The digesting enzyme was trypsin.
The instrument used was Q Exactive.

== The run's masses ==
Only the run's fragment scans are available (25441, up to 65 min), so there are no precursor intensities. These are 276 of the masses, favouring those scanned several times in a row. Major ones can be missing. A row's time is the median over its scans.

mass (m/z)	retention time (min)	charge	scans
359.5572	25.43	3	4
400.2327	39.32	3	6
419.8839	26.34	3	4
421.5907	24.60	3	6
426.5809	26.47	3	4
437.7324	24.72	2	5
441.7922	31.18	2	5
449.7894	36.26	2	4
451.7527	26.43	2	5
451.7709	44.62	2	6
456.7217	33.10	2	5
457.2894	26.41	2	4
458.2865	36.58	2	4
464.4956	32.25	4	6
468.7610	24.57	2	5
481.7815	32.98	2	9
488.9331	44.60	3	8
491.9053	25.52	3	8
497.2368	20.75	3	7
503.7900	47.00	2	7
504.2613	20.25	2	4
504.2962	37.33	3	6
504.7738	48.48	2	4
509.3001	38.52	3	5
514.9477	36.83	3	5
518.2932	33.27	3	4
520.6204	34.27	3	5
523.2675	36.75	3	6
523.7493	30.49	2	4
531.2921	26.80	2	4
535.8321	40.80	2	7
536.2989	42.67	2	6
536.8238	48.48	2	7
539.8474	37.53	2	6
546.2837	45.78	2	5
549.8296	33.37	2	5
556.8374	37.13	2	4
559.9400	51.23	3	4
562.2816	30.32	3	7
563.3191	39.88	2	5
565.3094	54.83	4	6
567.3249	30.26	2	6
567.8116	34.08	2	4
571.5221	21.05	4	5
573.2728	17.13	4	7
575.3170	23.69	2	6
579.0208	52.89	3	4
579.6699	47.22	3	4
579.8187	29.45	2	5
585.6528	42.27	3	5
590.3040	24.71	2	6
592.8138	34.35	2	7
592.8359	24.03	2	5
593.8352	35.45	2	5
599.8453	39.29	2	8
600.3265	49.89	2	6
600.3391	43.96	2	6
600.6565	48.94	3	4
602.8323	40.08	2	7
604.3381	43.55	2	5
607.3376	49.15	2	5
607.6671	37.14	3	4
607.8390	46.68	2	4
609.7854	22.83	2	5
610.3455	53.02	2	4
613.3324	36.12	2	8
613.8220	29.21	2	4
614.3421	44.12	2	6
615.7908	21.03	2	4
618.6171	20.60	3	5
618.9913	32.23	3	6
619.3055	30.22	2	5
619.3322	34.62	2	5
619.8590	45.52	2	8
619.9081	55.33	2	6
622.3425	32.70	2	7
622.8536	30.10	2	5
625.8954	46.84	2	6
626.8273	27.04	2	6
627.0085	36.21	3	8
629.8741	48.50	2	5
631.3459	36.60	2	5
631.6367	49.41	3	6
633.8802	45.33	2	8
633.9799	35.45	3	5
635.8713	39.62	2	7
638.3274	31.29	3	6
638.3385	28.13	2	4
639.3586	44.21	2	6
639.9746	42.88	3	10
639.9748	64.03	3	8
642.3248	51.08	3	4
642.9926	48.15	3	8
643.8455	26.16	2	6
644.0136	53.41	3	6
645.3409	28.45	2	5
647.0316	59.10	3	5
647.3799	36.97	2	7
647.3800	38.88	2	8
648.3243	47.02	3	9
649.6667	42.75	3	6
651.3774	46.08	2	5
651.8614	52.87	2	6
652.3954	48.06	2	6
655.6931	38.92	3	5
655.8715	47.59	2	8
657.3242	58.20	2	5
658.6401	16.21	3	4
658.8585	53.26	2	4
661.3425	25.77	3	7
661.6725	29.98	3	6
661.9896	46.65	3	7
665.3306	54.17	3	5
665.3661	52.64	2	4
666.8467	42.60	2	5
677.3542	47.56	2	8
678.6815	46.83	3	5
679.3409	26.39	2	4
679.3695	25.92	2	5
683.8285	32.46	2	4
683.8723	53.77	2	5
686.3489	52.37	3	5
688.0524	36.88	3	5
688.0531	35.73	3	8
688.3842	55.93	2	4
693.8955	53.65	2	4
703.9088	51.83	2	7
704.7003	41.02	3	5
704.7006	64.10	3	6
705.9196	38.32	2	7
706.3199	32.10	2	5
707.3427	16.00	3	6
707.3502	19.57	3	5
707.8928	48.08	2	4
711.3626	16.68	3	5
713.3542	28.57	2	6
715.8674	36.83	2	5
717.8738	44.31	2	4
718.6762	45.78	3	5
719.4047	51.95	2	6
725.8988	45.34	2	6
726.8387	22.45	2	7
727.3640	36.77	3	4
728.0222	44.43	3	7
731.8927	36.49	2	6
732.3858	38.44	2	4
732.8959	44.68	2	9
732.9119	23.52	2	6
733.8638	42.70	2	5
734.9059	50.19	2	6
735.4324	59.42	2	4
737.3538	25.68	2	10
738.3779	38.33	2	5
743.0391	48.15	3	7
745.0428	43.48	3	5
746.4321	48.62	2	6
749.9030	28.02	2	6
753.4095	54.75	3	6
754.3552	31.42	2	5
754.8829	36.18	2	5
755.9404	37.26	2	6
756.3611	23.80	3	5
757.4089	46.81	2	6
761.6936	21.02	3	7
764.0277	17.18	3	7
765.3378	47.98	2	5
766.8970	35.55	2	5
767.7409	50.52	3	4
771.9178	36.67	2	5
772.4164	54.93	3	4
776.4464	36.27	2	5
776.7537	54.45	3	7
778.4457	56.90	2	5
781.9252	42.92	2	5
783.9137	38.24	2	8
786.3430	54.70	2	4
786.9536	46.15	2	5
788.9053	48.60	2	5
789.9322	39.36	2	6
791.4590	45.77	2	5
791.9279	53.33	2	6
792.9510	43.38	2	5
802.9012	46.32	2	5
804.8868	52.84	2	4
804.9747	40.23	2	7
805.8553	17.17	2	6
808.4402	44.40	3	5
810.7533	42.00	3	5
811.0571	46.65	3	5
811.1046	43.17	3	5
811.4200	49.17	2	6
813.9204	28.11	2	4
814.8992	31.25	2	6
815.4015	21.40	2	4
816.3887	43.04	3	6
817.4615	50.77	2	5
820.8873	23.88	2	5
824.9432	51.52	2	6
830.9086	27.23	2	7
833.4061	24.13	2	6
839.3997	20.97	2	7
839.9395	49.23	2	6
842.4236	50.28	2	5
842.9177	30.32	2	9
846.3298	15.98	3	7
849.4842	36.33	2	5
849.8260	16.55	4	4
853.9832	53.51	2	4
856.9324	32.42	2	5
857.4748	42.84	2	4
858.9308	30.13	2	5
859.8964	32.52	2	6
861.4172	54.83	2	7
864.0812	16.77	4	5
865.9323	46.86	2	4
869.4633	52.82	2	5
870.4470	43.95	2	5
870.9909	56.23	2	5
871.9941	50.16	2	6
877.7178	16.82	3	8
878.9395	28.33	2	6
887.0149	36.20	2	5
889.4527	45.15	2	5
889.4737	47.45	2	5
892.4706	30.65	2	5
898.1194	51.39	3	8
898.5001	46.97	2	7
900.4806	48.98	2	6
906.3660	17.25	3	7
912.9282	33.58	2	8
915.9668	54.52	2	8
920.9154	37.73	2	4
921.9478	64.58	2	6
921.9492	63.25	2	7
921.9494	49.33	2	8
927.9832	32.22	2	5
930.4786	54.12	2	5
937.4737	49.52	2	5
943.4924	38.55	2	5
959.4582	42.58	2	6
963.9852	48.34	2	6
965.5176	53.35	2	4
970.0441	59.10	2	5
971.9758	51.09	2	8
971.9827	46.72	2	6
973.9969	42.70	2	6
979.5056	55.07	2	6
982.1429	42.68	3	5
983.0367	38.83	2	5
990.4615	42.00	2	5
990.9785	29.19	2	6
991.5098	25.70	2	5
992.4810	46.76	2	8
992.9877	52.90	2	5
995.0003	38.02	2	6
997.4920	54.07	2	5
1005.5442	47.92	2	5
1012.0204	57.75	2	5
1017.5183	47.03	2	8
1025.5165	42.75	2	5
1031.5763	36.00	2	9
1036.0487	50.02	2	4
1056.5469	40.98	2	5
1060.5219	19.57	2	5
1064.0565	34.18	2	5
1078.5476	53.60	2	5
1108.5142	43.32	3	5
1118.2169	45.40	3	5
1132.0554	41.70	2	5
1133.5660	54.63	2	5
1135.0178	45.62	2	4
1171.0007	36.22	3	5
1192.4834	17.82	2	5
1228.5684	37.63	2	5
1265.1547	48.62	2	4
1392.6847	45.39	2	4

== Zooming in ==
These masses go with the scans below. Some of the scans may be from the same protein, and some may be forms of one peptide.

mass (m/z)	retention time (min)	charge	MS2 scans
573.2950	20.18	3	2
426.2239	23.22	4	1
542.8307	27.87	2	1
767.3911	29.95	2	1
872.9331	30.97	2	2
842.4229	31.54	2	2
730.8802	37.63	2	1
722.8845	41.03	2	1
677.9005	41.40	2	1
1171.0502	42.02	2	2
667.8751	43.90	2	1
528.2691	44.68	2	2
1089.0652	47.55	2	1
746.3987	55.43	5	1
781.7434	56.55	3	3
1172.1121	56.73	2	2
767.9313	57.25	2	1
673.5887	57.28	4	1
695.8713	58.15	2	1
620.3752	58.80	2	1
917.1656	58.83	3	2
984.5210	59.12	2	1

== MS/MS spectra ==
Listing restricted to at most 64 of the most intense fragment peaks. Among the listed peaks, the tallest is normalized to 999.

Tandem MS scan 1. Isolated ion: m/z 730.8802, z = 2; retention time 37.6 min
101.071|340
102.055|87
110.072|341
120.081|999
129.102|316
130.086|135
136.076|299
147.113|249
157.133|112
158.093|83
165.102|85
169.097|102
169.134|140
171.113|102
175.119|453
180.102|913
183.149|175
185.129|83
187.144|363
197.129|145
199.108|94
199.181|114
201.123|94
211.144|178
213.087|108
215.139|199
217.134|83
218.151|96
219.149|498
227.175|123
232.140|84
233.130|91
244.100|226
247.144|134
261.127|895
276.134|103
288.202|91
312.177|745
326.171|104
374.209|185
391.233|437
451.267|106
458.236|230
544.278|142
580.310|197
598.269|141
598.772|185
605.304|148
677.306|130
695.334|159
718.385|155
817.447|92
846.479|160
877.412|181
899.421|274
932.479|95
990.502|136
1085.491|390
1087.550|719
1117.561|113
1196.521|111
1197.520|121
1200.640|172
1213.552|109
Explained peaks: 110.072 [immonium H] | 136.076 [immonium Y] | 158.093 [y1-NH3] | 175.119 [y1] | 197.129 [b2-CH4SO] | 233.130 [a2] | 261.127 [b2] | 312.177 [y2] | 374.209 [b3] | 544.278 [y9++] | 677.306 [y5] | 877.412 [y7] | 990.502 [y8] | 1087.550 [y9] | 1200.640 [y10]
Ranking: {"LM(+15.99)LPLSLSYDHR": "confident, 99%"}

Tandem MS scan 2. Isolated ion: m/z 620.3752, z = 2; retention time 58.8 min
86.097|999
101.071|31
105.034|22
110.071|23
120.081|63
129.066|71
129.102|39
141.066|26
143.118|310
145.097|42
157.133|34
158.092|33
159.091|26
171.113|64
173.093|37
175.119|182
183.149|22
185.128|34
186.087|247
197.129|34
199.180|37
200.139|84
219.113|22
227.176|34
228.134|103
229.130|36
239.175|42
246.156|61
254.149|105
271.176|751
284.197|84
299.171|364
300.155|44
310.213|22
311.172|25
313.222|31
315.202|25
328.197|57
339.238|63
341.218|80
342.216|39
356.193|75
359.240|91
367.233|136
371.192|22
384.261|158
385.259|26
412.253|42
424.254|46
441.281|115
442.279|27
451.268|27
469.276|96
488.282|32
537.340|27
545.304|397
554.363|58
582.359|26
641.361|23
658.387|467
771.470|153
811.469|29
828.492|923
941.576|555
Explained peaks: 86.097 [immonium L/I] | 101.071 [a2] | 129.066 [b2] | 143.118 [internal GI-CO] | 157.133 [internal LA-CO] | 158.092 [a3] | 171.113 [internal GI] | 175.119 [y1] | 185.128 [internal LA] | 186.087 [b3] | 199.180 [internal IL-CO] | 227.176 [internal IL] | 228.134 [internal GGI] | 229.130 [y2-NH3] | 246.156 [y2] | 271.176 [a4] | 284.197 [internal GIL] | 299.171 [b4] | 300.155 [internal LGE] | 341.218 [internal GGIL] | 342.216 [y3-NH3] | 359.240 [y3] | 371.192 [internal GELA] | 384.261 [a5] | 412.253 [b5] | 441.281 [a6] | 451.268 [b6-H2O] | 469.276 [b6] | 488.282 [y4] | 545.304 [y5] | 554.363 [a7] | 582.359 [b7] | 641.361 [y6-NH3] | 658.387 [y6] | 771.470 [y7] | 811.469 [y8-NH3] | 828.492 [y8] | 941.576 [y9]
Ranking: {"AGGILGILGELAR": "confident, 99%"}

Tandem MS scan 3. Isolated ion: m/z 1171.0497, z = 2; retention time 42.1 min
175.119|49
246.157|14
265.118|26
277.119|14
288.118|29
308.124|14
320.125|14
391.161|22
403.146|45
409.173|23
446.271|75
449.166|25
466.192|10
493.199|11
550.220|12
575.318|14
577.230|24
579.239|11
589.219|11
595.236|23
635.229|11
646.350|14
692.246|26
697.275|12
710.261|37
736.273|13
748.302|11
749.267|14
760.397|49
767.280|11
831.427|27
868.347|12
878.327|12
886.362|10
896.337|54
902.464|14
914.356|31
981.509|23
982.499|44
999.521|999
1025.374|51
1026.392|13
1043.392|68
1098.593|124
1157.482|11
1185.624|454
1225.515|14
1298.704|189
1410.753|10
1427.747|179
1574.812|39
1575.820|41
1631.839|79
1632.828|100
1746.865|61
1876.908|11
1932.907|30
Explained peaks: 175.119 [y1] | 246.157 [y2] | 265.118 [internal YT] | 277.119 [internal FE] | 288.118 [internal TGE] | 308.124 [b3] | 320.125 [internal DGF] | 391.161 [b4-H2O] | 403.146 [internal TGED] | 409.173 [b4] | 446.271 [y4] | 449.166 [internal EDGF] | 466.192 [b5] | 575.318 [y5] | 577.230 [b6-H2O] | 595.236 [b6] | 646.350 [y6] | 692.246 [b7-H2O] | 710.261 [b7] | 749.267 [b8-H2O] | 760.397 [y7] | 767.280 [b8] | 831.427 [y8] | 886.362 [a9] | 896.337 [b9-H2O] | 902.464 [y9] | 914.356 [b9] | 981.509 [y10-H2O] | 982.499 [y10-NH3] | 999.521 [y10] | 1025.374 [b10-H2O] | 1043.392 [b10] | 1098.593 [y11] | 1185.624 [y12] | 1225.515 [b12-H2O] | 1298.704 [y13] | 1427.747 [y14] | 1574.812 [y15] | 1575.820 [y15 isotope] | 1631.839 [y16] | 1746.865 [y17] | 1932.907 [y19]
Ranking: {"SGYTGEDGFEISVPAANAESLAR": "confident, 99%"}

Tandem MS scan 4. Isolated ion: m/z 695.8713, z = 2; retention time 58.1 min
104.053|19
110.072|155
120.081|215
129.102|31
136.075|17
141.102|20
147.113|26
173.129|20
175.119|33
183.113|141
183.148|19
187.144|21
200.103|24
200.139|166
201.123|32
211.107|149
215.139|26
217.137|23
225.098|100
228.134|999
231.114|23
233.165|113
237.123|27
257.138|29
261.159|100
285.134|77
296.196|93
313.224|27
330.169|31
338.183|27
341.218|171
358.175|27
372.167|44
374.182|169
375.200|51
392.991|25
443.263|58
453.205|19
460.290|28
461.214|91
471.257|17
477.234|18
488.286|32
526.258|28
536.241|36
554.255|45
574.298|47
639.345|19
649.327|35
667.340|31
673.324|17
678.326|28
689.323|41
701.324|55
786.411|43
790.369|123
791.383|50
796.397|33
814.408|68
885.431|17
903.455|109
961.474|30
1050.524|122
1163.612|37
Explained peaks: 110.072 [immonium H] | 120.081 [immonium F] | 173.129 [internal LS-CO] | 183.113 [internal LS-H2O] | 187.144 [internal LT-CO] | 200.139 [a2] | 201.123 [internal LS] | 211.107 [b2-NH3] | 215.139 [internal LT] | 225.098 [internal SH] | 228.134 [b2] | 233.165 [internal IF-CO] | 237.123 [y2] | 257.138 [internal HF-CO] | 261.159 [internal IF] | 285.134 [internal HF] | 313.224 [a3] | 338.183 [internal LSH] | 341.218 [b3] | 372.167 [internal SHF] | 374.182 [y3] | 375.200 [internal NIF] | 460.290 [a4] | 461.214 [y4] | 471.257 [b4-NH3] | 477.234 [internal FLTD] | 488.286 [b4] | 574.298 [y5] | 689.323 [y6] | 790.369 [y7] | 903.455 [y8] | 1050.524 [y9] | 1163.612 [y10]
Ranking: {"LNIFLTDLSHFA": "confident, 99%"}

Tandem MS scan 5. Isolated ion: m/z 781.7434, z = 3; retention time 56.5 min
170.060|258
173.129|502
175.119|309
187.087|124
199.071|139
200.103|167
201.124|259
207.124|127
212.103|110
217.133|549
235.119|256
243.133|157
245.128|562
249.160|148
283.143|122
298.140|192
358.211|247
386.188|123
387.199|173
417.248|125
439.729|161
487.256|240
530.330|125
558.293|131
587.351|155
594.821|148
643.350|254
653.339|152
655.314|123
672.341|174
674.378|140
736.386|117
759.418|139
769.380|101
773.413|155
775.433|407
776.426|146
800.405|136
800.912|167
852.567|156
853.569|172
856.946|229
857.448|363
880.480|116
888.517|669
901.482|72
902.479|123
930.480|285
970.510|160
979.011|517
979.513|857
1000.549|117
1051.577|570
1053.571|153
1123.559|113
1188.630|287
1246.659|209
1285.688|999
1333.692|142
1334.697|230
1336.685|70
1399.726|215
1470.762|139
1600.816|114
Explained peaks: 173.129 [a2] | 175.119 [y1] | 201.124 [b2] | 207.124 [internal PH-CO] | 212.103 [internal NP] | 217.133 [internal PF-CO] | 235.119 [internal PH] | 243.133 [internal LE] | 245.128 [internal PF] | 358.211 [internal PFL] | 387.199 [b3] | 417.248 [y3] | 487.256 [internal PFLE] | 530.330 [y4] | 558.293 [internal PFLEA] | 587.351 [y5] | 594.821 [y10++] | 643.350 [y11++] | 674.378 [y6] | 775.433 [y7] | 800.405 [y14++] | 800.912 [y14++ isotope] | 856.946 [y15++] | 857.448 [y15++ isotope] | 888.517 [y8] | 930.480 [y16++] | 970.510 [y17-NH3++] | 979.011 [y17++] | 979.513 [y17++ isotope] | 1051.577 [y9] | 1188.630 [y10] | 1285.688 [y11] | 1399.726 [y12] | 1470.762 [y13]
Ranking: {"SLWPFLEANPHYLTSGILER": "confident, 99%"}

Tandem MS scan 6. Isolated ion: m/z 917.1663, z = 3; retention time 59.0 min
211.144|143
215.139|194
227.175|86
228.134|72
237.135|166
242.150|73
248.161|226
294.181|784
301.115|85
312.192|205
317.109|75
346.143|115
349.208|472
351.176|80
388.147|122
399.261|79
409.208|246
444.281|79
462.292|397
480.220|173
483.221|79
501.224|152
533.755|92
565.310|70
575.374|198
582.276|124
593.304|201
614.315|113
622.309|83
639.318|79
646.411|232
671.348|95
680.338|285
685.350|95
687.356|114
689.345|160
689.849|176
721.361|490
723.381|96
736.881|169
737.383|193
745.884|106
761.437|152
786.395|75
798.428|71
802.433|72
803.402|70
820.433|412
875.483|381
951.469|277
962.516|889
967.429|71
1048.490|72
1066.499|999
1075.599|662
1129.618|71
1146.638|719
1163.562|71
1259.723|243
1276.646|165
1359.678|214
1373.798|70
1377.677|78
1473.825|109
Explained peaks: 211.144 [internal PI] | 215.139 [internal IT] | 227.175 [internal LL] | 228.134 [internal QV] | 237.135 [b2] | 242.150 [internal LQ] | 248.161 [y2] | 294.181 [internal PIT-H2O] | 301.115 [internal NDA] | 312.192 [internal PIT] | 317.109 [internal SND] | 346.143 [internal VMD] | 349.208 [y3] | 351.176 [b3] | 388.147 [internal SNDA] | 399.261 [internal TLLA] | 444.281 [y4-H2O] | 462.292 [y4] | 480.220 [b4] | 533.755 [b9++] | 565.310 [y11-NH3++] | 575.374 [y5] | 582.276 [b10++] | 593.304 [b5] | 646.411 [y6] | 680.338 [b12-H2O++] | 689.345 [b12++] | 689.849 [b12++ isotope] | 721.361 [b6] | 736.881 [b13-H2O++] | 737.383 [b13-NH3++] | 745.884 [b13++] | 761.437 [y7] | 802.433 [b14++] | 803.402 [b7-NH3] | 820.433 [b7] | 875.483 [y8] | 951.469 [b8] | 962.516 [y9] | 1048.490 [b9-H2O] | 1066.499 [b9] | 1075.599 [y10] | 1129.618 [y11-NH3] | 1146.638 [y11] | 1163.562 [b10] | 1259.723 [y12] | 1276.646 [b11] | 1359.678 [b12-H2O] | 1377.677 [b12]
Ranking: {"VHNELQVMDPITLLAISNDALLTTK": "confident, 99%"}

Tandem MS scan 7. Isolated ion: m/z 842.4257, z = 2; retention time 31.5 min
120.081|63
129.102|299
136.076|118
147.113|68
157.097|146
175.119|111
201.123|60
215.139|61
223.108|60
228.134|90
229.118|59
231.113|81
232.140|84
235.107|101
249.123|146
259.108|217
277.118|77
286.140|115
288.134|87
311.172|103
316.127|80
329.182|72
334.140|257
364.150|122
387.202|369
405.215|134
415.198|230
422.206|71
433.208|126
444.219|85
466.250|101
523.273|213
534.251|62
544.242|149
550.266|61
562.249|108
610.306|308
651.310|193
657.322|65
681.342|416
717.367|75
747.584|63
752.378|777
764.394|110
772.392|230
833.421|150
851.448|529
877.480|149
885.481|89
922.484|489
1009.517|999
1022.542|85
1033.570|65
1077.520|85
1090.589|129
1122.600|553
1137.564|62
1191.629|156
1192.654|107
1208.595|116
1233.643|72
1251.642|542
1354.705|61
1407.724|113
Explained peaks: no ion series assigned
Ranking: no confident match

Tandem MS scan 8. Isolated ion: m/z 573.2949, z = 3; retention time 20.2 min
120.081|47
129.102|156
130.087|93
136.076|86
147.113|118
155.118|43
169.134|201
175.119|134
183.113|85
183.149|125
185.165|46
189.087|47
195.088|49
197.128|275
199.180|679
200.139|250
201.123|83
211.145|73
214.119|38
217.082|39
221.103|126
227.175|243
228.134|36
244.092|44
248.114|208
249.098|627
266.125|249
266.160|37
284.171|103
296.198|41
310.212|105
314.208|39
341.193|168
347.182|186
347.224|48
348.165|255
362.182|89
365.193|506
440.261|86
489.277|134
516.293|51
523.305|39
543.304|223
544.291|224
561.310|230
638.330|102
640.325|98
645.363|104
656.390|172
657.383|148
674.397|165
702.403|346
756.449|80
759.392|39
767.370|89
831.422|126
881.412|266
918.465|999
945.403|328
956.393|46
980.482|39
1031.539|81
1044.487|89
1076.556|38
Explained peaks: 129.102 [y1-H2O] | 130.087 [y1-NH3] | 147.113 [y1] | 169.134 [internal VP-CO] | 195.088 [internal GH] | 197.128 [internal VP] | 214.119 [internal VN] | 244.092 [internal NE] | 248.114 [b2-H2O] | 249.098 [b2-NH3] | 266.125 [b2] | 266.160 [y2-H2O] | 284.171 [y2] | 296.198 [internal VPV] | 310.212 [internal PVL] | 341.193 [y3] | 347.182 [b3-H2O] | 348.165 [b3-NH3] | 365.193 [b3] | 440.261 [y4] | 543.304 [b5-H2O] | 544.291 [b5-NH3] | 561.310 [b5] | 638.330 [y6-CH4SO] | 656.390 [b6-H2O] | 674.397 [b6] | 767.370 [y7-CH4SO] | 881.412 [y8-CH4SO] | 945.403 [y8] | 980.482 [y9-CH4SO] | 1044.487 [y9]
Ranking: {"QHVPVLVNEDM(+15.99)VGHK": "confident, 99%"}

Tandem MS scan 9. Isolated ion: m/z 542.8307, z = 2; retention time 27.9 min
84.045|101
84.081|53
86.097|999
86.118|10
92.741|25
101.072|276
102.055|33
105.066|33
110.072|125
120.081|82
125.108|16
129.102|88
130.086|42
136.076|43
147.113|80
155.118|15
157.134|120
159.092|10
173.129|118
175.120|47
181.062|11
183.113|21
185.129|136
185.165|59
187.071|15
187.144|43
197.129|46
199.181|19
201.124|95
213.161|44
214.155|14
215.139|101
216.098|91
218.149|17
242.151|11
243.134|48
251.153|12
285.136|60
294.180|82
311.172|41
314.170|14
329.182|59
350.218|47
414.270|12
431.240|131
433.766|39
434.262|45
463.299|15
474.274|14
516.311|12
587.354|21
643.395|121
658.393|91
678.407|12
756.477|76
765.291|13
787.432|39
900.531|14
Explained peaks: 84.045 [immonium Q-NH3] | 84.081 [immonium K-NH3] | 86.097 [immonium L/I] | 101.072 [immonium Q] | 110.072 [immonium H] | 120.081 [immonium F] | 129.102 [y1-H2O] | 130.086 [y1-NH3] | 147.113 [y1] | 173.129 [a2] | 183.113 [b2-H2O] | 185.165 [internal IV-CO] | 201.124 [b2] | 213.161 [internal IV] | 214.155 [internal QI-CO] | 216.098 [internal SQ] | 242.151 [internal QI] | 285.136 [internal HF] | 294.180 [y2] | 311.172 [b3-H2O] | 329.182 [b3] | 350.218 [internal VIH] | 431.240 [y3] | 434.262 [y7-NH3++] | 463.299 [internal IVIH] | 643.395 [y5] | 756.477 [y6]
Ranking: {"LSQIVIHFK": "confident, 99%"}

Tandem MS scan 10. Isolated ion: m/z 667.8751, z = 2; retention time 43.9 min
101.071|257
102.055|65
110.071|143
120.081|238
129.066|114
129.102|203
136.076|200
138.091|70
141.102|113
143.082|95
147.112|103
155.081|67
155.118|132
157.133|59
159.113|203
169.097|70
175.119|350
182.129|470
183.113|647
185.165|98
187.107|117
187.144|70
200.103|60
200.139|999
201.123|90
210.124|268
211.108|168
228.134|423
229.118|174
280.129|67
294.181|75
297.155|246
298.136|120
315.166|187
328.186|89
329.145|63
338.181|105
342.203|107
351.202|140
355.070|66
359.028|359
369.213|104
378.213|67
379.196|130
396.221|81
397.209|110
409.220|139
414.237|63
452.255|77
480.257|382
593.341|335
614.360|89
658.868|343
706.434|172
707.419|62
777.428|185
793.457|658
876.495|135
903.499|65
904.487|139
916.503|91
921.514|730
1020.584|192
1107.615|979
Explained peaks: 101.071 [a1] | 136.076 [immonium Y] | 143.082 [internal AA] | 159.113 [internal VS-CO] | 169.097 [internal VS-H2O] | 175.119 [y1] | 183.113 [internal SL-H2O] | 187.107 [internal VS] | 200.139 [a2] | 201.123 [internal SL] | 210.124 [b2-H2O] | 211.108 [b2-NH3] | 228.134 [b2] | 297.155 [b3-H2O] | 298.136 [b3-NH3] | 315.166 [b3] | 338.181 [y2] | 396.221 [b4-H2O] | 397.209 [b4-NH3] | 409.220 [y3] | 414.237 [b4] | 452.255 [y8-H2O++] | 480.257 [y4] | 593.341 [y5] | 658.868 [prec-H2O++] | 793.457 [y7] | 903.499 [y8-H2O] | 904.487 [y8-NH3] | 921.514 [y8] | 1020.584 [y9] | 1107.615 [y10]
Ranking: {"QVSVQSLIAAYR": "confident, 99%"}

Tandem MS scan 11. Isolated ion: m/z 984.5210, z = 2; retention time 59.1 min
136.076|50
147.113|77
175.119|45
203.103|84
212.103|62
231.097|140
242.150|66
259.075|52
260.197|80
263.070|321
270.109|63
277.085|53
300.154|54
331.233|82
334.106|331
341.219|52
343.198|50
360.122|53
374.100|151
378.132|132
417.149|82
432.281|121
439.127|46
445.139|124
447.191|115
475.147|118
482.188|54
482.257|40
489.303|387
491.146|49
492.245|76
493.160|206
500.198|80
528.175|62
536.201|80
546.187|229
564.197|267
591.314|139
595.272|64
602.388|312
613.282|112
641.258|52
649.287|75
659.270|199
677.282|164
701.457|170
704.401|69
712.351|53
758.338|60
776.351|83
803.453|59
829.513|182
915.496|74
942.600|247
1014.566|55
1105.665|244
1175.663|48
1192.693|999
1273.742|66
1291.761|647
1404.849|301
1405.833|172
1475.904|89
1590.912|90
Explained peaks: 136.076 [immonium Y] | 147.113 [y1] | 203.103 [a2] | 231.097 [b2] | 242.150 [internal LQ] | 259.075 [internal EM(+15.99)-H2O] | 260.197 [y2] | 263.070 [internal M(+15.99)D] | 277.085 [internal EM(+15.99)] | 300.154 [internal DAL] | 331.233 [y3] | 334.106 [internal M(+15.99)DA] | 341.219 [internal LQV] | 343.198 [internal LGTA] | 360.122 [b3-H2O] | 378.132 [b3] | 432.281 [y4] | 447.191 [internal M(+15.99)DAL] | 475.147 [b4-H2O] | 489.303 [y5] | 492.245 [internal SYLQ] | 493.160 [b4] | 500.198 [b5-CH4SO] | 536.201 [a5] | 546.187 [b5-H2O] | 564.197 [b5] | 602.388 [y6] | 613.282 [b6-CH4SO] | 649.287 [a6] | 659.270 [b6-H2O] | 677.282 [b6] | 701.457 [y7] | 712.351 [b7-CH4SO] | 758.338 [b7-H2O] | 776.351 [b7] | 829.513 [y8] | 942.600 [y9] | 1105.665 [y10] | 1175.663 [y11-NH3] | 1192.693 [y11] | 1273.742 [y12-H2O] | 1291.761 [y12] | 1404.849 [y13] | 1590.912 [y15]
Ranking: {"TEM(+15.99)DALVSYLQVLGTAIK": "confident, 99%"}

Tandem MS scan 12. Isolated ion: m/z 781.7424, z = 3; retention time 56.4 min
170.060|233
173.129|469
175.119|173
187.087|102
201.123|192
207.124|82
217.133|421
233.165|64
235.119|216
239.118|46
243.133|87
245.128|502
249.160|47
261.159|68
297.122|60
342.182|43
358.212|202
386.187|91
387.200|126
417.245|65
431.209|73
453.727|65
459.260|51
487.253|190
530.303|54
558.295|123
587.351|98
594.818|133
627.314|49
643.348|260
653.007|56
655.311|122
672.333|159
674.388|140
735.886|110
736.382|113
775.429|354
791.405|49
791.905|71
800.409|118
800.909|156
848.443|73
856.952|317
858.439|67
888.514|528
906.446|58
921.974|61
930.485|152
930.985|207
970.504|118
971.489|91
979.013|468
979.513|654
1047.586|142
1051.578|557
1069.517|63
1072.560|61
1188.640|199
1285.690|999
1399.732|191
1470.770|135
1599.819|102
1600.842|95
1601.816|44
The same precursor as scan 5 and at about the same time. The peaks in common include scan 5's y11, y11++, y12, y13, y14++, y15++, y16++ and y17++.
Explained peaks: 173.129 [a2] | 175.119 [y1] | 201.123 [b2] | 207.124 [internal PH-CO] | 217.133 [internal PF-CO] | 233.165 [internal FL-CO] | 235.119 [internal PH] | 243.133 [internal LE] | 245.128 [internal PF] | 261.159 [internal FL] | 358.212 [internal PFL] | 387.200 [b3] | 417.245 [y3] | 431.209 [internal WPF] | 487.253 [internal PFLE] | 558.295 [internal PFLEA] | 587.351 [y5] | 594.818 [y10++] | 643.348 [y11++] | 653.007 [y17+++] | 672.333 [internal PFLEAN] | 674.388 [y6] | 735.886 [y13++] | 736.382 [y13++ isotope] | 775.429 [y7] | 791.405 [y14-H2O++] | 791.905 [y14-H2O++ isotope] | 800.409 [y14++] | 800.909 [y14++ isotope] | 848.443 [y15-NH3++] | 856.952 [y15++] | 888.514 [y8] | 921.974 [y16-NH3++] | 930.485 [y16++] | 930.985 [y16++ isotope] | 970.504 [y17-NH3++] | 979.013 [y17++] | 979.513 [y17++ isotope] | 1051.578 [y9] | 1188.640 [y10] | 1285.690 [y11] | 1399.732 [y12] | 1470.770 [y13] | 1599.819 [y14]
Ranking: {"SLWPFLEANPHYLTSGILER": "confident, 99%"}

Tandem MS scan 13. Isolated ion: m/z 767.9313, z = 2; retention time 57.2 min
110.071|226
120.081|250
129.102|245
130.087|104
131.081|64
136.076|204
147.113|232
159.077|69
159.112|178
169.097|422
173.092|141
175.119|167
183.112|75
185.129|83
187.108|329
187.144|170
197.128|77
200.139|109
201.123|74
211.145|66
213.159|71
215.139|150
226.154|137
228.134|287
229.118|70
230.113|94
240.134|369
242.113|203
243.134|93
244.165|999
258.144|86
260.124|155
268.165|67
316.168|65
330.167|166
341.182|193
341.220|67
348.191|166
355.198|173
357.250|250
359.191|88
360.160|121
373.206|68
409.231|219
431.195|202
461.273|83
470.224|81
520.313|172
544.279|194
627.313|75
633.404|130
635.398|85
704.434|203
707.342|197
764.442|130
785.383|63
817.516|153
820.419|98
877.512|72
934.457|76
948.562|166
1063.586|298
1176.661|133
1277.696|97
Explained peaks: 129.102 [y1-H2O] | 130.087 [y1-NH3] | 131.081 [internal SA-CO] | 136.076 [immonium Y] | 147.113 [y1] | 159.077 [internal SA] | 159.112 [a2] | 169.097 [b2-H2O] | 173.092 [internal AT] | 185.129 [internal LA] | 187.108 [b2] | 187.144 [internal TL-CO] | 197.128 [internal TL-H2O] | 201.123 [internal LD-CO] | 211.145 [internal LP] | 215.139 [internal TL] | 226.154 [y2-H2O] | 229.118 [internal LD] | 240.134 [b3-H2O] | 242.113 [internal SAT-H2O] | 244.165 [y2] | 258.144 [b3] | 260.124 [internal SAT] | 316.168 [internal MLA] | 330.167 [internal TLD] | 341.182 [b4-H2O] | 348.191 [internal ALY] | 357.250 [y3] | 359.191 [b4] | 360.160 [internal LDM] | 373.206 [internal SATL] | 431.195 [internal DMLA] | 461.273 [internal LALY] | 520.313 [y4] | 633.404 [y5] | 704.434 [y6] | 817.516 [y7] | 948.562 [y8] | 1063.586 [y9] | 1176.661 [y10]
Ranking: {"VSATLDMLALYLPK": "confident, 99%"}

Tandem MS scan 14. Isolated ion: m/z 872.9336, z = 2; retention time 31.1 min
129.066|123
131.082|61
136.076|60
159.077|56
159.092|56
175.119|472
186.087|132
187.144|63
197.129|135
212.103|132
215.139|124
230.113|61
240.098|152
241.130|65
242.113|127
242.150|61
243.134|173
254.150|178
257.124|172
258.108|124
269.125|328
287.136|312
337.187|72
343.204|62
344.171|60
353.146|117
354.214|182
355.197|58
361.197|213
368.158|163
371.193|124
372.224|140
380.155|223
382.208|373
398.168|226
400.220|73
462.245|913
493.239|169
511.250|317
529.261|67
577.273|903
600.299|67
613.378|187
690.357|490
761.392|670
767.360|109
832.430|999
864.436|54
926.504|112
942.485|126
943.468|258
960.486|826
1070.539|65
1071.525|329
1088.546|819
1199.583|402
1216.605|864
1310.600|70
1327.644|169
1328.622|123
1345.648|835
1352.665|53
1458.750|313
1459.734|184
Explained peaks: 129.066 [b2] | 131.082 [internal GT-CO] | 159.077 [internal GT] | 159.092 [immonium W] | 175.119 [y1] | 186.087 [b3] | 187.144 [internal TL-CO] | 197.129 [internal TL-H2O] | 212.103 [internal AGT-H2O] | 215.139 [internal TL] | 230.113 [internal AGT] | 240.098 [internal EQ-H2O] | 243.134 [internal LE] | 257.124 [internal QQ] | 258.108 [internal EQ] | 269.125 [b4-H2O] | 287.136 [b4] | 344.171 [y2-NH3] | 361.197 [y2] | 371.193 [internal LEQ] | 372.224 [a5] | 382.208 [b5-H2O] | 400.220 [b5] | 462.245 [y3] | 511.250 [b6-H2O] | 529.261 [b6] | 577.273 [y4] | 600.299 [y10-NH3++] | 690.357 [y5] | 761.392 [y6] | 767.360 [b8-H2O] | 832.430 [y7] | 942.485 [y8-H2O] | 943.468 [y8-NH3] | 960.486 [y8] | 1070.539 [y9-H2O] | 1071.525 [y9-NH3] | 1088.546 [y9] | 1199.583 [y10-NH3] | 1216.605 [y10] | 1327.644 [y11-H2O] | 1328.622 [y11-NH3] | 1345.648 [y11]
Ranking: {"GAGTLEQQQAAIDTWR": "confident, 99%"}

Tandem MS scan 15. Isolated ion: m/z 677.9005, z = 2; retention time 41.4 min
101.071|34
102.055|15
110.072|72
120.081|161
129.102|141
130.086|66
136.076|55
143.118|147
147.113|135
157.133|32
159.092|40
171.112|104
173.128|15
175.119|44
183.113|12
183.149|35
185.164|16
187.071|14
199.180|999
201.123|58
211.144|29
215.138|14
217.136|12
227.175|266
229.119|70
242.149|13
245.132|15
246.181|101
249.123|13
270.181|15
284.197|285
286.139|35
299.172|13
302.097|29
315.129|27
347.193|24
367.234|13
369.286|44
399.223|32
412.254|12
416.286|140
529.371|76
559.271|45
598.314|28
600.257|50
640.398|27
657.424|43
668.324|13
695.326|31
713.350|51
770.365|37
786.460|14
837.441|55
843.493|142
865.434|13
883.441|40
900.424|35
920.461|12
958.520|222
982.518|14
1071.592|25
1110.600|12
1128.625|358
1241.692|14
Explained peaks: 101.071 [immonium Q] | 102.055 [immonium E] | 129.102 [y1-H2O] | 130.086 [y1-NH3] | 143.118 [internal IG-CO] | 147.113 [y1] | 171.112 [internal IG] | 187.071 [internal GE] | 199.180 [a2] | 201.123 [internal LD-CO] | 227.175 [b2] | 229.119 [internal LD] | 242.149 [internal QL] | 246.181 [y2] | 270.181 [internal GIV] | 284.197 [b3] | 286.139 [internal GLD] | 299.172 [internal QLG] | 302.097 [internal DGE] | 315.129 [internal GEQ] | 399.223 [internal IGLD] | 412.254 [internal QLGI] | 416.286 [y4] | 529.371 [y5] | 640.398 [y6-NH3] | 657.424 [y6] | 843.493 [y8] | 958.520 [y9] | 1128.625 [y11]
Ranking: {"LIGLDGEQLGIVK": "confident, 99%"}

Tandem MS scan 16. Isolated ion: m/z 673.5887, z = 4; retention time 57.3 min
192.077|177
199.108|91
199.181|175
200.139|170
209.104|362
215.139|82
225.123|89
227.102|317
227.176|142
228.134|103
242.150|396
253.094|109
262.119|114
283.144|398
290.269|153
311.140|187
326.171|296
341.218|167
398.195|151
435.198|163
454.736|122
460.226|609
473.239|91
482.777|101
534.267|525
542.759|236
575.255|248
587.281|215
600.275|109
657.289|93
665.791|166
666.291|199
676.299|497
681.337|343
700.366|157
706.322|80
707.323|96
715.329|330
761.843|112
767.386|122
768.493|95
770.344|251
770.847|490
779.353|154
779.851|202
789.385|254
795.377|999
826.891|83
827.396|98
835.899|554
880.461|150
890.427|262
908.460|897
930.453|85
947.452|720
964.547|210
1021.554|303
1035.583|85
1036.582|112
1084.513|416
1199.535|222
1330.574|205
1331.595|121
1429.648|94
Explained peaks: 199.108 [internal PE-CO] | 199.181 [internal LL-CO] | 200.139 [internal NL-CO] | 209.104 [b2] | 215.139 [internal TL] | 227.102 [internal PE] | 227.176 [internal LL] | 228.134 [internal NL] | 242.150 [internal LQ] | 253.094 [internal DH] | 262.119 [internal FN] | 326.171 [internal PEV] | 341.218 [internal NLL] | 398.195 [b7++] | 435.198 [b4] | 454.736 [b8++] | 460.226 [y4] | 473.239 [internal PEVF] | 534.267 [b5] | 542.759 [y10++] | 575.255 [y5] | 587.281 [internal PEVFN] | 600.275 [y11++] | 657.289 [y12-NH3++] | 665.791 [y12++] | 666.291 [y12++ isotope] | 676.299 [y6] | 681.337 [b6] | 700.366 [internal PEVFNL] | 706.322 [y13-H2O++] | 715.329 [y13++] | 767.386 [a7] | 770.344 [y14-H2O++] | 770.847 [y14-NH3++] | 779.353 [y14++] | 779.851 [y14++ isotope] | 789.385 [y7] | 795.377 [b7] | 826.891 [y15-H2O++] | 827.396 [y15-NH3++] | 835.899 [y15++] | 880.461 [a8] | 890.427 [y8] | 908.460 [b8] | 947.452 [y9] | 1021.554 [b9] | 1084.513 [y10] | 1199.535 [y11] | 1330.574 [y12] | 1429.648 [y13]
Ranking: {"AHPEVFNLLLQVMDHGTLTDNNGR": "confident, 99%"}

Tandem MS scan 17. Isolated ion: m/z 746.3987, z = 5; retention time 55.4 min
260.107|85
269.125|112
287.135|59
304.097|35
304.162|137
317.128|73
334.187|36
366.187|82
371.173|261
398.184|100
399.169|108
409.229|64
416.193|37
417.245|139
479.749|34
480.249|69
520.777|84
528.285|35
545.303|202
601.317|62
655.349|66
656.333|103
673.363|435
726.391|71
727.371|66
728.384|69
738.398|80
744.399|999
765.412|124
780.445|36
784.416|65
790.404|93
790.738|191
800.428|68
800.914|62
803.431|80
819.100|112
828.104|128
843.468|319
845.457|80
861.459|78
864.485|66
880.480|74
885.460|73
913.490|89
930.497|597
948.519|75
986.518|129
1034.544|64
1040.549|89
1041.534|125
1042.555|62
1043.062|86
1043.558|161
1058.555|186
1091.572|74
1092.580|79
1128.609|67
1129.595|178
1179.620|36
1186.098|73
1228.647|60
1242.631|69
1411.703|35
Explained peaks: 260.107 [b2] | 287.135 [y2-NH3] | 304.097 [internal DGM] | 304.162 [y2] | 317.128 [b3] | 334.187 [internal PVH] | 366.187 [b7-H2O++] | 398.184 [b4-H2O] | 399.169 [b4-NH3] | 416.193 [b4] | 417.245 [y3] | 479.749 [b9-H2O++] | 520.777 [y9-H2O++] | 545.303 [y4] | 655.349 [y5-H2O] | 656.333 [y5-NH3] | 673.363 [y5] | 726.391 [y6-H2O] | 727.371 [y6-NH3] | 728.384 [y13-NH3++] | 744.399 [y6] | 765.412 [y14++] | 843.468 [y7] | 930.497 [y8] | 1040.549 [y9-H2O] | 1041.534 [y9-NH3] | 1058.555 [y9] | 1091.572 [b19-NH3++] | 1129.595 [y10]
Ranking: {"QMGVPVHINIEEIRKPELDGMLVAQSVAQQLER": "confident, 99%"}

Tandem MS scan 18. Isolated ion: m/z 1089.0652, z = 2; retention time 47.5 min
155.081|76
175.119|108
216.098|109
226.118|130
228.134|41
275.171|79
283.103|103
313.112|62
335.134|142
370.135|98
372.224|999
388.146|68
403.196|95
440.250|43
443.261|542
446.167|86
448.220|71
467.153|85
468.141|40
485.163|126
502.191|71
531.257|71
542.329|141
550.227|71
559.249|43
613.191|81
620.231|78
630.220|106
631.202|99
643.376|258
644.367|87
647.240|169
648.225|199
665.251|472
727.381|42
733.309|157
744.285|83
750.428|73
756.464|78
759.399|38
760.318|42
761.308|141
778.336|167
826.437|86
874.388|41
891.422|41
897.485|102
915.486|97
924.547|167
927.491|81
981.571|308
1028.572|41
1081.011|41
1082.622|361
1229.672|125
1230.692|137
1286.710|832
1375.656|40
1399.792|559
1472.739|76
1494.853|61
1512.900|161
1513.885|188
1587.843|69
Explained peaks: 155.081 [internal GP] | 216.098 [internal SQ] | 226.118 [internal GPA] | 275.171 [y3] | 313.112 [b3-H2O] | 335.134 [internal GNY] | 370.135 [b4-H2O] | 372.224 [y4] | 388.146 [b4] | 403.196 [internal FTGP] | 443.261 [y5] | 448.220 [internal GNYI] | 485.163 [b5-NH3] | 502.191 [b5] | 542.329 [y6] | 643.376 [y7] | 647.240 [b6-H2O] | 648.225 [b6-NH3] | 665.251 [b6] | 756.464 [y8] | 760.318 [b7-H2O] | 761.308 [b7-NH3] | 778.336 [b7] | 874.388 [b8-NH3] | 891.422 [b8] | 915.486 [y19-NH3++] | 924.547 [y10] | 981.571 [y11] | 1082.622 [y12] | 1286.710 [y14] | 1399.792 [y15] | 1494.853 [y16-H2O]
Ranking: {"DSQGNYIIGFTGPALTVAPGAK": "confident, 99%"}

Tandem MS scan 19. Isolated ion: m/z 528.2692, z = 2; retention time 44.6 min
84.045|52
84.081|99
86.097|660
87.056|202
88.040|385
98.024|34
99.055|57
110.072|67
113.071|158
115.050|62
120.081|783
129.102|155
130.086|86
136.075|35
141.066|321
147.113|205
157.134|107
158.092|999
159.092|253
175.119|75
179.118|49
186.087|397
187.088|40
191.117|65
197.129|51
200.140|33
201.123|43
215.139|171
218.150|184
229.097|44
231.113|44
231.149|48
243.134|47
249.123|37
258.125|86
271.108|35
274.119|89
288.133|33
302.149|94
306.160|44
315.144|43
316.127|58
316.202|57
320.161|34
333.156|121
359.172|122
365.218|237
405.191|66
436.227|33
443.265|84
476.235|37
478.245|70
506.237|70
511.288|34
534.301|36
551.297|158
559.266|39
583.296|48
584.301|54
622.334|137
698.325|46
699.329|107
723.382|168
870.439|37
Explained peaks: 84.081 [immonium K-NH3] | 87.056 [a1] | 120.081 [immonium F] | 129.102 [y1-H2O] | 130.086 [y1-NH3] | 147.113 [y1] | 158.092 [a2] | 159.092 [immonium W] | 186.087 [b2] | 200.140 [y2-H2O] | 201.123 [y2-NH3] | 218.150 [y2] | 231.113 [internal FT-H2O] | 249.123 [internal FT] | 258.125 [internal AW] | 302.149 [internal AFT-H2O] | 315.144 [b3-H2O] | 316.127 [b3-NH3] | 320.161 [internal AFT] | 333.156 [b3] | 359.172 [internal TAW] | 365.218 [y3] | 405.191 [internal AWF] | 506.237 [internal FTAW] | 551.297 [y4] | 622.334 [y5] | 723.382 [y6]
Ranking: {"NAFTAWFAK": "confident, 99%"}

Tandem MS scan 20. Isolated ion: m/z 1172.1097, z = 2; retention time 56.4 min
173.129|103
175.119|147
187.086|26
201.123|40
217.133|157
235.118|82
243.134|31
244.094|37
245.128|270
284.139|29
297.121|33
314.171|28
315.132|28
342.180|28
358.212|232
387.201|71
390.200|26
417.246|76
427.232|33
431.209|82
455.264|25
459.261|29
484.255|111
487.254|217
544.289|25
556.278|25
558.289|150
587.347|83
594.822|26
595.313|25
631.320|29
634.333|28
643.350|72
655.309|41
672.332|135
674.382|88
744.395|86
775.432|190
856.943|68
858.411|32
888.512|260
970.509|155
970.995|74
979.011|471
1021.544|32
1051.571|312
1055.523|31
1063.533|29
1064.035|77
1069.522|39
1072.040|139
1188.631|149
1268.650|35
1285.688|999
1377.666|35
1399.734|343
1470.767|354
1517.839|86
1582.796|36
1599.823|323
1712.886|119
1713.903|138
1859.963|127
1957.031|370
Same neutral mass as scan 12, in a different charge state and at about the same time. Shared peaks include that scan's y10++, y11, y11++, y12, y13, y14, y15++ and y17++.
Explained peaks: 173.129 [a2] | 175.119 [y1] | 201.123 [b2] | 217.133 [internal PF-CO] | 235.118 [internal PH] | 243.134 [internal LE] | 245.128 [internal PF] | 284.139 [internal WP] | 297.121 [internal EAN-H2O] | 314.171 [internal LEA] | 315.132 [internal EAN] | 358.212 [internal PFL] | 387.201 [b3] | 390.200 [internal FLE] | 417.246 [y3] | 431.209 [internal WPF] | 484.255 [b4] | 487.254 [internal PFLE] | 544.289 [internal LWPF] | 558.289 [internal PFLEA] | 587.347 [y5] | 594.822 [y10++] | 631.320 [b5] | 634.333 [y11-H2O++] | 643.350 [y11++] | 672.332 [internal PFLEAN] | 674.382 [y6] | 744.395 [b6] | 775.432 [y7] | 856.943 [y15++] | 888.512 [y8] | 970.509 [y17-NH3++] | 979.011 [y17++] | 1051.571 [y9] | 1063.533 [y18-NH3++] | 1072.040 [y18++] | 1188.631 [y10] | 1268.650 [y11-NH3] | 1285.688 [y11] | 1399.734 [y12] | 1470.767 [y13] | 1582.796 [y14-NH3] | 1599.823 [y14] | 1712.886 [y15] | 1713.903 [y15 isotope] | 1859.963 [y16] | 1957.031 [y17]
Ranking: {"SLWPFLEANPHYLTSGILER": "confident, 99%"}

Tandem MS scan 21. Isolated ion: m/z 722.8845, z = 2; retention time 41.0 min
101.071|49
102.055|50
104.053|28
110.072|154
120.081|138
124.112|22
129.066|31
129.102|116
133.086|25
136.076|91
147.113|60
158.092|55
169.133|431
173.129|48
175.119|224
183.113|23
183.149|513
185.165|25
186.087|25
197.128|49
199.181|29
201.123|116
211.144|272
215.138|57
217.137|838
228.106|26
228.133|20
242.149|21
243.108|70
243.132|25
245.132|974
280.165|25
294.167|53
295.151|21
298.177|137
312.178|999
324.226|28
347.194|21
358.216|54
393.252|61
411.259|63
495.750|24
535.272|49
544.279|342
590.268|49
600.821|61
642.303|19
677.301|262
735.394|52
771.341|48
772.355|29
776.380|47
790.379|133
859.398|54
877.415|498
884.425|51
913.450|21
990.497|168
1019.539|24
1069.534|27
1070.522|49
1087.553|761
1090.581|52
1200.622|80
Against scan 1, the neutral mass is about 15.99 Da lighter. The peaks in common include scan 1's y1, y2, y5, y7, y8, y9, y9++ and y10. Moved by the same mass: scan 1's b2 to 245.132, b3 to 358.216.
Explained peaks: 104.053 [immonium M] | 110.072 [immonium H] | 136.076 [immonium Y] | 158.092 [y1-NH3] | 173.129 [internal LS-CO] | 175.119 [y1] | 183.113 [internal LS-H2O] | 183.149 [internal LP-CO] | 201.123 [internal LS] | 211.144 [internal LP] | 217.137 [a2] | 245.132 [b2] | 280.165 [internal PLS-H2O] | 294.167 [y2-H2O] | 295.151 [y2-NH3] | 298.177 [internal PLS] | 312.178 [y2] | 324.226 [internal LPL] | 358.216 [b3] | 411.259 [internal LPLS] | 495.750 [y8++] | 535.272 [y9-H2O++] | 544.279 [y9++] | 590.268 [y4] | 600.821 [y10++] | 677.301 [y5] | 790.379 [y6] | 859.398 [y7-H2O] | 877.415 [y7] | 990.497 [y8] | 1069.534 [y9-H2O] | 1070.522 [y9-NH3] | 1087.553 [y9] | 1200.622 [y10]
Ranking: {"LMLPLSLSYDHR": "confident, 99%"}

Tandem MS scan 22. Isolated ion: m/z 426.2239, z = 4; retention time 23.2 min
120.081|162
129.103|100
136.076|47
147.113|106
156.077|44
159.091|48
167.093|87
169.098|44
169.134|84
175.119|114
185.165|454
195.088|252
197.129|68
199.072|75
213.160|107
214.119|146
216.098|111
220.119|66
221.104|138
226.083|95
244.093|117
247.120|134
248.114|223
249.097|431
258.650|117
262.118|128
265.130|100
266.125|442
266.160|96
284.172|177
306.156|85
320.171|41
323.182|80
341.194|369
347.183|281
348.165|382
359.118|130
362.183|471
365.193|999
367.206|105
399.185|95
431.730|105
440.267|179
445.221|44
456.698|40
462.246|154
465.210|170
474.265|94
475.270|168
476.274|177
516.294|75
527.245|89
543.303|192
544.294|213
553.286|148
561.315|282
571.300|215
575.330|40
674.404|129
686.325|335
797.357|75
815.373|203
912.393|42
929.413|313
Relative to scan 8, the neutral mass is about 16.00 Da lighter. Shared peaks include that scan's b2, b3, b5, b6, y1, y2, y3 and y4. Shifted by that mass: scan 8's y8 to 929.413.
Explained peaks: 129.103 [y1-H2O] | 147.113 [y1] | 167.093 [internal GH-CO] | 169.134 [internal VP-CO] | 185.165 [internal VL-CO] | 195.088 [internal GH] | 197.129 [internal VP] | 213.160 [internal VL] | 214.119 [internal VN] | 216.098 [internal NE-CO] | 226.083 [internal NE-H2O] | 244.093 [internal NE] | 248.114 [b2-H2O] | 249.097 [b2-NH3] | 266.125 [b2] | 266.160 [y2-H2O] | 284.172 [y2] | 323.182 [y3-H2O] | 341.194 [y3] | 347.183 [b3-H2O] | 348.165 [b3-NH3] | 359.118 [internal NED] | 365.193 [b3] | 399.185 [y7-H2O++] | 440.267 [y4] | 445.221 [b4-NH3] | 456.698 [y8-NH3++] | 462.246 [b4] | 465.210 [y8++] | 543.303 [b5-H2O] | 544.294 [b5-NH3] | 561.315 [b5] | 571.300 [y5] | 674.404 [b6] | 686.325 [y6] | 797.357 [y7-H2O] | 815.373 [y7] | 912.393 [y8-NH3] | 929.413 [y8]
Ranking: {"QHVPVLVNEDMVGHK": "confident, 99%"}

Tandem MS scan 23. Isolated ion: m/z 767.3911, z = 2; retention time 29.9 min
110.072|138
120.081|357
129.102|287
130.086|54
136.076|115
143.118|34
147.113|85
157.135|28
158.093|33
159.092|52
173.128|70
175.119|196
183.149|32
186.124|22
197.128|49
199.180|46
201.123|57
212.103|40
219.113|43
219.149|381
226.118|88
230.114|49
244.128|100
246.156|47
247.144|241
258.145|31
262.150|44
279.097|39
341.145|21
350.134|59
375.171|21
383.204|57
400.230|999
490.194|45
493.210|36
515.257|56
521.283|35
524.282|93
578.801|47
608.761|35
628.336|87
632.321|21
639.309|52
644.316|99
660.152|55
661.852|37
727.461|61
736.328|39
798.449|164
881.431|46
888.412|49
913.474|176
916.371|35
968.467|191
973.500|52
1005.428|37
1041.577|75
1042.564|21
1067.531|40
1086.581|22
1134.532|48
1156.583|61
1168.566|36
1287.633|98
Explained peaks: 120.081 [immonium F] | 158.093 [y1-NH3] | 175.119 [y1] | 219.149 [a2] | 226.118 [internal PQ] | 244.128 [internal DK] | 247.144 [b2] | 341.145 [internal DPQ] | 375.171 [internal MDK] | 383.204 [y3-NH3] | 400.230 [y3] | 490.194 [internal MDKD] | 493.210 [b4] | 515.257 [y4] | 521.283 [y9++] | 578.801 [y10++] | 628.336 [y5] | 644.316 [y11++] | 736.328 [b6] | 798.449 [y7] | 888.412 [b8-H2O] | 913.474 [y8] | 1041.577 [y9] | 1134.532 [b10] | 1156.583 [y10] | 1287.633 [y11]
Ranking: {"FVMDKDGILDPQR": "confident, 99%"}
Another precursor seems to contribute: FASTHTDSSAQTVSLEDYVSR, charge 3, m/z 767.69; its peaks: 219.113 [b2] | 262.150 [y2] | 524.282 [y4] | 639.309 [y5] | 881.431 [y7] | 968.467 [y8] | 1005.428 [b10] | 1067.531 [y9]

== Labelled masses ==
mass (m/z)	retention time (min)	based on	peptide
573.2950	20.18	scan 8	QHVPVLVNEDM(+15.99)VGHK
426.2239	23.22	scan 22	QHVPVLVNEDMVGHK
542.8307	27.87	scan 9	LSQIVIHFK
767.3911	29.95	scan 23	FVMDKDGILDPQR
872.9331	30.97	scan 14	GAGTLEQQQAAIDTWR
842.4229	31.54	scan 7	unassigned
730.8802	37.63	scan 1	LM(+15.99)LPLSLSYDHR
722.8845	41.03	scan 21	LMLPLSLSYDHR
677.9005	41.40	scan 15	LIGLDGEQLGIVK
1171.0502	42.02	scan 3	SGYTGEDGFEISVPAANAESLAR
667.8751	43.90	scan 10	QVSVQSLIAAYR
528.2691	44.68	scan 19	NAFTAWFAK
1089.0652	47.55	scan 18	DSQGNYIIGFTGPALTVAPGAK
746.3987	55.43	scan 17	QMGVPVHINIEEIRKPELDGMLVAQSVAQQLER
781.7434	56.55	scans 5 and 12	SLWPFLEANPHYLTSGILER
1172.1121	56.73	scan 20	SLWPFLEANPHYLTSGILER
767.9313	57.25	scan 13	VSATLDMLALYLPK
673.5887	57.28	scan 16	AHPEVFNLLLQVMDHGTLTDNNGR
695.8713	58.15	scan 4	LNIFLTDLSHFA
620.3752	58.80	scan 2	AGGILGILGELAR
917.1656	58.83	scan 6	VHNELQVMDPITLLAISNDALLTTK
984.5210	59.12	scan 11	TEM(+15.99)DALVSYLQVLGTAIK